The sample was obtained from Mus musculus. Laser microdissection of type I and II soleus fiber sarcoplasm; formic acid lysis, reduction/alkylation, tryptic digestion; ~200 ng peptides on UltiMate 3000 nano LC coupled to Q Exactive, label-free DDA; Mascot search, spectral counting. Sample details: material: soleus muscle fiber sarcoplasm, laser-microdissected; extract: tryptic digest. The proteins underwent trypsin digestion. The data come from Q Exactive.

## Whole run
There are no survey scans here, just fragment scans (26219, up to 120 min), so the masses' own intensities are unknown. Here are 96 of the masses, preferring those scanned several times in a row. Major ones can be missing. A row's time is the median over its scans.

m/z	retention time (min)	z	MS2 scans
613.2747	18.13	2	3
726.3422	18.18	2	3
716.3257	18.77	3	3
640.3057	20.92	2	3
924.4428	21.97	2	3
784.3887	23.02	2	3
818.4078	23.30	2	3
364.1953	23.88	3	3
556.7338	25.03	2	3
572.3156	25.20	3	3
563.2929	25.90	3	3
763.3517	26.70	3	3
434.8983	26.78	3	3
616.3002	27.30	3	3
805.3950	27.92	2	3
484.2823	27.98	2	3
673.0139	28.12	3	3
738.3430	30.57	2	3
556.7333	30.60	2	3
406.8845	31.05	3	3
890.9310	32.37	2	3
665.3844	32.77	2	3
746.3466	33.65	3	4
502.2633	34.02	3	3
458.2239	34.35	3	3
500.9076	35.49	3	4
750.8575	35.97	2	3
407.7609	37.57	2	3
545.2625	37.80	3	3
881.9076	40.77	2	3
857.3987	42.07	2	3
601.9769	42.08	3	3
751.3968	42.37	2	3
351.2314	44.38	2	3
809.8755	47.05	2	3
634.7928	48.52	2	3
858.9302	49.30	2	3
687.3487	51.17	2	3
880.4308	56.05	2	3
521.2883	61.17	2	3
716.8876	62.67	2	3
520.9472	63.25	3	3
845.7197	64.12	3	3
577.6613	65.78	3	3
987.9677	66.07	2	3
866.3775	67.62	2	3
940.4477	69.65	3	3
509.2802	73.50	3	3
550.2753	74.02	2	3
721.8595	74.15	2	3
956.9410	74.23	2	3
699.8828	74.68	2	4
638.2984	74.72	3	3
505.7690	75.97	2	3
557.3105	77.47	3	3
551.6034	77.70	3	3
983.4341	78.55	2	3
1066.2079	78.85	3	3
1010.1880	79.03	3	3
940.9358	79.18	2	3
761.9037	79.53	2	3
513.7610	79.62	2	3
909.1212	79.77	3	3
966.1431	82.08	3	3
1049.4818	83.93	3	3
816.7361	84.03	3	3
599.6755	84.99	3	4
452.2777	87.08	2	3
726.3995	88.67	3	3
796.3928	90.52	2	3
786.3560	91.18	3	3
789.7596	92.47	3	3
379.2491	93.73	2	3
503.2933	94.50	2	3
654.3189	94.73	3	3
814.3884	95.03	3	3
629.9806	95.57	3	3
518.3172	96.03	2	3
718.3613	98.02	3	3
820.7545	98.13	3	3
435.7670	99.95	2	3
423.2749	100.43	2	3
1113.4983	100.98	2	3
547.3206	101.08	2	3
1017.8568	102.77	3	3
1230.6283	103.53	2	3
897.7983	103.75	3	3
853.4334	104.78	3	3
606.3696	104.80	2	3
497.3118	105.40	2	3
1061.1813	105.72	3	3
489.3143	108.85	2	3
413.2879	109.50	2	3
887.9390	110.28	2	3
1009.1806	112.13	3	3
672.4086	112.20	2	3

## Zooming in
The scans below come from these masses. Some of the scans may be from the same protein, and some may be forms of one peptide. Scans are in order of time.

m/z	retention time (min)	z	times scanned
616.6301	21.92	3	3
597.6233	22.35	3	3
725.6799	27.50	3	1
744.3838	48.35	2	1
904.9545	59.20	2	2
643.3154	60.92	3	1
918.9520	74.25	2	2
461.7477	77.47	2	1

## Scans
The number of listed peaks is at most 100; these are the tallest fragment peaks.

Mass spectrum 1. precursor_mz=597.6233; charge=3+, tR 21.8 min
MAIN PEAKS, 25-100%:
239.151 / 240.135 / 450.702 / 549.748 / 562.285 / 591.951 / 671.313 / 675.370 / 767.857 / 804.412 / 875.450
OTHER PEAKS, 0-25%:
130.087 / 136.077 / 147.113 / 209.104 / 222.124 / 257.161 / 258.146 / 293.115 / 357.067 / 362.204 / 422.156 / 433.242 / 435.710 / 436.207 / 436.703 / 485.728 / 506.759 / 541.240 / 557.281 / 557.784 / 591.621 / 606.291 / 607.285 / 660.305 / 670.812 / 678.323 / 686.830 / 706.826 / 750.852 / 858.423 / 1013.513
Peptide: QKYEETHAELEASQK - 0.99
Assignments: 591.951 = prec-NH3+++ | 875.450 = y8 | 240.135 = b2-NH3 | 767.857 = y13++ | 239.151 = b2-H2O | 804.412 = y7 | 549.748 = b9-H2O++ | 675.370 = y6 | 562.285 = y5 | 606.291 = b10-H2O++ | 433.242 = y4 | 670.812 = b11-H2O++ | 506.759 = y9++ | 130.087 = y1-NH3 | 257.161 = b2 | 258.146 = y2-NH3 | 557.784 = y10++ isotope | 591.621 = prec-H2O+++ | 422.156 = int YEE | 362.204 = y3 | 858.423 = y8-NH3 | 706.826 = b12-NH3++ | 660.305 = b5-H2O | 147.113 = y1 | 136.077 = immonium Y | 557.281 = y10++ | 209.104 = int HA | 293.115 = int YE

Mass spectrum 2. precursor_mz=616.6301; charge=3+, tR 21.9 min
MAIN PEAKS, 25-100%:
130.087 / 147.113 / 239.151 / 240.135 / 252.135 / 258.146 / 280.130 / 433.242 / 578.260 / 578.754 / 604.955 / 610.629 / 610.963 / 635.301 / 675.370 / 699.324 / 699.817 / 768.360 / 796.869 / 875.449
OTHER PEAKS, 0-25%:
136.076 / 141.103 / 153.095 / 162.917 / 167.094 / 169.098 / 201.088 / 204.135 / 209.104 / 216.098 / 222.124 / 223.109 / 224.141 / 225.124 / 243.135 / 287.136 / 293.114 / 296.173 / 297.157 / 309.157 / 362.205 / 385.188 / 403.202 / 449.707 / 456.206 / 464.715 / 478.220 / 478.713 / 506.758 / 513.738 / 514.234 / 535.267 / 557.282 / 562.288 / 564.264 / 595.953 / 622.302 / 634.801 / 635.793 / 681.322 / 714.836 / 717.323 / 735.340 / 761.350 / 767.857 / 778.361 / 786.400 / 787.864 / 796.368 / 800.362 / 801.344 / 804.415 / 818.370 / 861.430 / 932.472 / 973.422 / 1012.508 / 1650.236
Peptide: QKYEE[+57.0215]THAELEASQK - 0.35 or QKYE[+57.0215]ETHAELEASQK - 0.35
Assignments for the leading candidate: 610.963 = prec-NH3+++ | 875.449 = y8 | 578.754 = b9-NH3++ | 610.629 = prec-H2O+++ | 239.151 = b2-H2O | 240.135 = b2-NH3 | 578.260 = b9-H2O++ | 433.242 = y4 | 675.370 = y6 | 258.146 = y2-NH3 | 699.817 = b11-NH3++ | 699.324 = b11-H2O++ | 130.087 = y1-NH3 | 147.113 = y1 | 796.869 = y13++ isotope | 804.415 = y7 | 478.713 = b7-NH3++ | 714.836 = y12++ | 136.076 = immonium Y | 362.205 = y3 | 796.368 = y13++ | 735.340 = b5 | 478.220 = b7-H2O++ | 293.114 = int YE | 506.758 = y9++ | 818.370 = b6-H2O | 557.282 = y10++ | 562.288 = y5 | 1012.508 = y9 | 514.234 = b8-NH3++ | 717.323 = b5-H2O | 778.361 = b13-H2O++ | 513.738 = b8-H2O++ | 634.801 = b10-H2O++ | 216.098 = int SQ | 786.400 = y7-H2O | 403.202 = b3-NH3 | 201.088 = int AE | 209.104 = int HA | 243.135 = int EL | 225.124 = int EL-H2O | 287.136 = int ASQ

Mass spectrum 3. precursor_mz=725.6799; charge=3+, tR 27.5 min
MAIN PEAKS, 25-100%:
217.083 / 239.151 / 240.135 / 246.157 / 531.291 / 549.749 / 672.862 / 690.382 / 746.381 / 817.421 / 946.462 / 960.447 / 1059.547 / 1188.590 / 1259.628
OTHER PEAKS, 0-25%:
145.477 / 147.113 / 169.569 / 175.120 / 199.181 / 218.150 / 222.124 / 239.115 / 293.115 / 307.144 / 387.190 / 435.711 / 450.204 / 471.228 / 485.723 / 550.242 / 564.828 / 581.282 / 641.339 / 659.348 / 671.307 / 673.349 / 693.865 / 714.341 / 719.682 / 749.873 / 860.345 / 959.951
Relative to scan 1, this peptide measures about 384.17 Da heavier. Moved by the same mass: that scan's y1 to 531.291 (y4 here), y3 to 746.381 (y6 here), y4 to 817.421 (y7 here), y5 to 946.462 (y8 here), y6 to 1059.547 (y9 here).
Peptide: QKYEETHAELEASQK[+27.9949]EAR - 0.90
Assignments: 817.421 = y7 | 746.381 = y6 | 946.462 = y8 | 1188.590 = y10 | 1059.547 = y9 | 1259.628 = y11 | 239.151 = b2-H2O | 240.135 = b2-NH3 | 531.291 = y4 | 246.157 = y2 | 549.749 = b9-H2O++ | 959.951 = y16++ | 719.682 = prec-H2O+++ | 659.348 = y5 | 550.242 = b9-NH3++ | 671.307 = b11-NH3++ | 450.204 = b7-NH3++ | 641.339 = y5-H2O | 485.723 = b8-NH3++ | 293.115 = int YE | 175.120 = y1 | 239.115 = int TH

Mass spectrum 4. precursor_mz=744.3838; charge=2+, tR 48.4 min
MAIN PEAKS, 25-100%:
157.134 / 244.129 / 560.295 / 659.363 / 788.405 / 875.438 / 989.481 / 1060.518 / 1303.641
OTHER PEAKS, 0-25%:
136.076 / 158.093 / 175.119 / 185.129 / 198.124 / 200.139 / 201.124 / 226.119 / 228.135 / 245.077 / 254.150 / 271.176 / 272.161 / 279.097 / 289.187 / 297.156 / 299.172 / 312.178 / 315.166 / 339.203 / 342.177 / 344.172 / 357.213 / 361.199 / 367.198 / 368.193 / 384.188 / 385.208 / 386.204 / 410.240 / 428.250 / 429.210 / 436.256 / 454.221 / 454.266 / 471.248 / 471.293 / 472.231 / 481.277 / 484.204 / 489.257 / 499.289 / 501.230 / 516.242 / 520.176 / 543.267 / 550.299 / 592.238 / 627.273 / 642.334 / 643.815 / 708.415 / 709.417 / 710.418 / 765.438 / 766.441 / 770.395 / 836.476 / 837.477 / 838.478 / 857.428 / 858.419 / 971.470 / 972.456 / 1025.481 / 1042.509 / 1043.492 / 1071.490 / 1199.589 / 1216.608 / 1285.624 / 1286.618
Peptide: ALSK[+27.9949]ANSEVAQWR - 0.90
Assignments: 1060.518 = y9 | 989.481 = y8 | 875.438 = y7 | 560.295 = y4 | 1303.641 = y11 | 659.363 = y5 | 157.134 = a2 | 244.129 = int SK[+27.9949] | 788.405 = y6 | 185.129 = b2 | 361.199 = y2 | 1043.492 = y9-NH3 | 1216.608 = y10 | 489.257 = y3 | 175.119 = y1 | 972.456 = y8-NH3 | 315.166 = int SK[+27.9949]A | 226.119 = int SK[+27.9949]-H2O | 410.240 = b4-H2O | 1286.618 = y11-NH3 | 297.156 = int SK[+27.9949]A-H2O | 428.250 = b4 | 344.172 = y2-NH3 | 339.203 = int LSK[+27.9949]-H2O | 228.135 = int K[+27.9949]A | 1042.509 = y9-H2O | 200.139 = int K[+27.9949]A-CO | 272.161 = b3 | 499.289 = b5 | 857.428 = y7-H2O | 429.210 = int SK[+27.9949]AN | 971.470 = y8-H2O | 1285.624 = y11-H2O | 254.150 = b3-H2O | 543.267 = y4-NH3 | 472.231 = y3-NH3 | 481.277 = b5-H2O | 471.293 = a5 | 770.395 = y6-H2O | 643.815 = y11-NH3++ | 1199.589 = y10-NH3 | 299.172 = int VAQ | 357.213 = int LSK[+27.9949] | 342.177 = int K[+27.9949]AN | 158.093 = y1-NH3 | 201.124 = int LS | 642.334 = y5-NH3 | 471.248 = y3-H2O | 858.419 = y7-NH3

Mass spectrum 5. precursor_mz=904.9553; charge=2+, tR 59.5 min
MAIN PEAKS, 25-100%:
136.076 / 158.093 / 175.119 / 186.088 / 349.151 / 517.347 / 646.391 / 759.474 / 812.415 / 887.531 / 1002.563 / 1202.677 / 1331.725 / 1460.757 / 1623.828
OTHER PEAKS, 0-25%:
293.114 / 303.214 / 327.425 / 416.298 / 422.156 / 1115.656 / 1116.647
Peptide: NAYEESLDQLETLKR - 0.99
Assignments: 1202.677 = y10 | 1002.563 = y8 | 1331.725 = y11 | 887.531 = y7 | 1460.757 = y12 | 349.151 = b3 | 136.076 = immonium Y | 175.119 = y1 | 646.391 = y5 | 517.347 = y4 | 186.088 = b2 | 158.093 = a2 | 759.474 = y6 | 812.415 = y13++ | 1623.828 = y13 | 293.114 = int YE | 1115.656 = y9 | 422.156 = int YEE | 303.214 = y2 | 416.298 = y3

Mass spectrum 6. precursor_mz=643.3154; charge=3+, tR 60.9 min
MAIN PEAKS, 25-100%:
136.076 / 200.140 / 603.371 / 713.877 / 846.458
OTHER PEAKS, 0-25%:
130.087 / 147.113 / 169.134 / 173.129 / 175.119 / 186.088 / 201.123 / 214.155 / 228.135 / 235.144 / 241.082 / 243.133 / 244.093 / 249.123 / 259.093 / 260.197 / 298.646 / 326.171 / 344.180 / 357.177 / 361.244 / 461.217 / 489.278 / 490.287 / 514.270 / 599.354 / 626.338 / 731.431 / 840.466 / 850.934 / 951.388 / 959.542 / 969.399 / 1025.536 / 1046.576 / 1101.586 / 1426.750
Peptide: M[+15.9949]KNAYEESLDQLETLK - 0.99
Assignments: 846.458 = y7 | 136.076 = immonium Y | 603.371 = y5 | 361.244 = y3 | 731.431 = y6 | 490.287 = y4 | 959.542 = y8 | 130.087 = y1-NH3 | 244.093 = int DQ | 173.129 = int SL-CO | 969.399 = b8 | 201.123 = int SL | 461.217 = b4 | 1046.576 = y9 | 241.082 = int EE-H2O | 951.388 = b8-H2O | 260.197 = y2 | 326.171 = int LET-H2O | 344.180 = int LET | 357.177 = int LDQ | 147.113 = y1 | 243.133 = int LE | 259.093 = int EE | 186.088 = int NA

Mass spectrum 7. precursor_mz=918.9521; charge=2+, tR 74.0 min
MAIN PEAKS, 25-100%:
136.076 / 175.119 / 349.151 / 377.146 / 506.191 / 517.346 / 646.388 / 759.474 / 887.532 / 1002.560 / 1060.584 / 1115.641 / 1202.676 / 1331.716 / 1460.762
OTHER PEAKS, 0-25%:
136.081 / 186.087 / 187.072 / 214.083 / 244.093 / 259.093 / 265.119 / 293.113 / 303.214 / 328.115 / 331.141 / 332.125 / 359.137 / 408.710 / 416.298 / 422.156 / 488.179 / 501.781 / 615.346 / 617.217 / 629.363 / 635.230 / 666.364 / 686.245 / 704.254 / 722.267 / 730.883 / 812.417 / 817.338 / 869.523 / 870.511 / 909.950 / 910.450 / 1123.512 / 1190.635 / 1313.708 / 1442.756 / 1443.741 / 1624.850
Relative to scan 5, the neutral mass is about 27.99 Da heavier. Shared peaks include scan 5's y6, y7, y8, y9, y10, y11, y12 and y13++. Shifted by that mass: scan 5's b2 to 214.083, b3 to 377.146.
Peptide: [+27.9949]-NAYEESLDQLETLKR - 0.90
Assignments: 136.076 = immonium Y | 1002.560 = y8 | 1202.676 = y10 | 1331.716 = y11 | 377.146 = b3 | 887.532 = y7 | 1115.641 = y9 | 1460.762 = y12 | 506.191 = b4 | 517.346 = y4 | 175.119 = y1 | 646.388 = y5 | 759.474 = y6 | 349.151 = a3 | 1313.708 = y11-H2O | 293.113 = int YE | 214.083 = b2 | 704.254 = b6-H2O | 259.093 = int EE | 635.230 = b5 | 1442.756 = y12-H2O | 817.338 = b7-H2O | 870.511 = y7-NH3 | 869.523 = y7-H2O | 416.298 = y3 | 303.214 = y2 | 666.364 = y11++ | 730.883 = y12++ | 1443.741 = y12-NH3 | 422.156 = int YEE | 812.417 = y13++ | 722.267 = b6 | 186.087 = a2 | 909.950 = prec-H2O++ | 488.179 = b4-H2O | 617.217 = b5-H2O | 265.119 = int YE-CO | 629.363 = y5-NH3 | 501.781 = y8++ | 359.137 = b3-H2O | 244.093 = int DQ

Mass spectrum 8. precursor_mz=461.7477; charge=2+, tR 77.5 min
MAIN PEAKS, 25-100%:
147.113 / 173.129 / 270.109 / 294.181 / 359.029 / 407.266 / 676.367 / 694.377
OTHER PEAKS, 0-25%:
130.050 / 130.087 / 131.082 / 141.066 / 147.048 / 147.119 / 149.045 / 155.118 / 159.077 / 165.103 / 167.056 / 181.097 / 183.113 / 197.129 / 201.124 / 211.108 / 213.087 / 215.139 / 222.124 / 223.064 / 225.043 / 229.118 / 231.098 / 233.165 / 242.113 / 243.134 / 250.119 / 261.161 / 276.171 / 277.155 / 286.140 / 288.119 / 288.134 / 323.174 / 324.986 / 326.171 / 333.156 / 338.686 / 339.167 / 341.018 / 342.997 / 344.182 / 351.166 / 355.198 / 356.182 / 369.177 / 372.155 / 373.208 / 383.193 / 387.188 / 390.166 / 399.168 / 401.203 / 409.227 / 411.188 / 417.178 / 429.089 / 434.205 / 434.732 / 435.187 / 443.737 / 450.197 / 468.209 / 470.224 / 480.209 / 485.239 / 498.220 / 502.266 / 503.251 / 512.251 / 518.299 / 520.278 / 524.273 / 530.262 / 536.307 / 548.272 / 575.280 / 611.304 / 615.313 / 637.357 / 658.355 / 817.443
Peptide: [+27.9949]-SLGTELFK - 0.85
Assignments: 694.377 = y6 | 294.181 = y2 | 676.367 = y6-H2O | 270.109 = int GTE-H2O | 147.113 = y1 | 407.266 = y3 | 130.087 = y1-NH3 | 201.124 = a2 | 637.357 = y5 | 288.119 = int GTE | 229.118 = b2 | 401.203 = int LGTE | 498.220 = b5-H2O | 369.177 = b4-H2O | 231.098 = int TE | 536.307 = y4 | 211.108 = b2-H2O | 141.066 = int GT-H2O | 276.171 = y2-H2O | 286.140 = b3 | 518.299 = y4-H2O | 243.134 = int EL | 338.686 = y6-H2O++ | 344.182 = int TEL | 159.077 = int GT | 233.165 = int LF-CO | 215.139 = int EL-CO | 387.188 = b4 | 131.082 = int GT-CO | 213.087 = int TE-H2O | 611.304 = b6-H2O | 277.155 = y2-NH3 | 326.171 = int TEL-H2O | 261.161 = int LF

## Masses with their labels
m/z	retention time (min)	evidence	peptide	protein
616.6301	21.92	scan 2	QKYEE[+57.0215]THAELEASQK (only a guess)	Myh2 (or a close relative), if the peptide is right
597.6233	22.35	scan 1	QKYEETHAELEASQK	Myh2 (or a close relative)
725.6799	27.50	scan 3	QKYEETHAELEASQK[+27.9949]EAR	Myh2
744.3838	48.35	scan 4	ALSK[+27.9949]ANSEVAQWR	Myh2 (or a close relative)
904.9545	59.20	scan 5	NAYEESLDQLETLKR	Myh2 (or a close relative)
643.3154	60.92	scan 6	M[+15.9949]KNAYEESLDQLETLK	Myh2
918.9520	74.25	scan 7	[+27.9949]-NAYEESLDQLETLKR	Myh2 (or a close relative)
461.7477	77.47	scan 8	[+27.9949]-SLGTELFK	Myh2

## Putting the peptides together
- Scans 1, 3, 4, 5, 6, 7 and 8: 6 peptides of Myosin-2 (Myh2, G3UW82). These scans cover residues 1367-1379 and 1465-1507 of its 1942 residues. 3 of the peptides could also come from a close relative. Scan 2 may belong here too.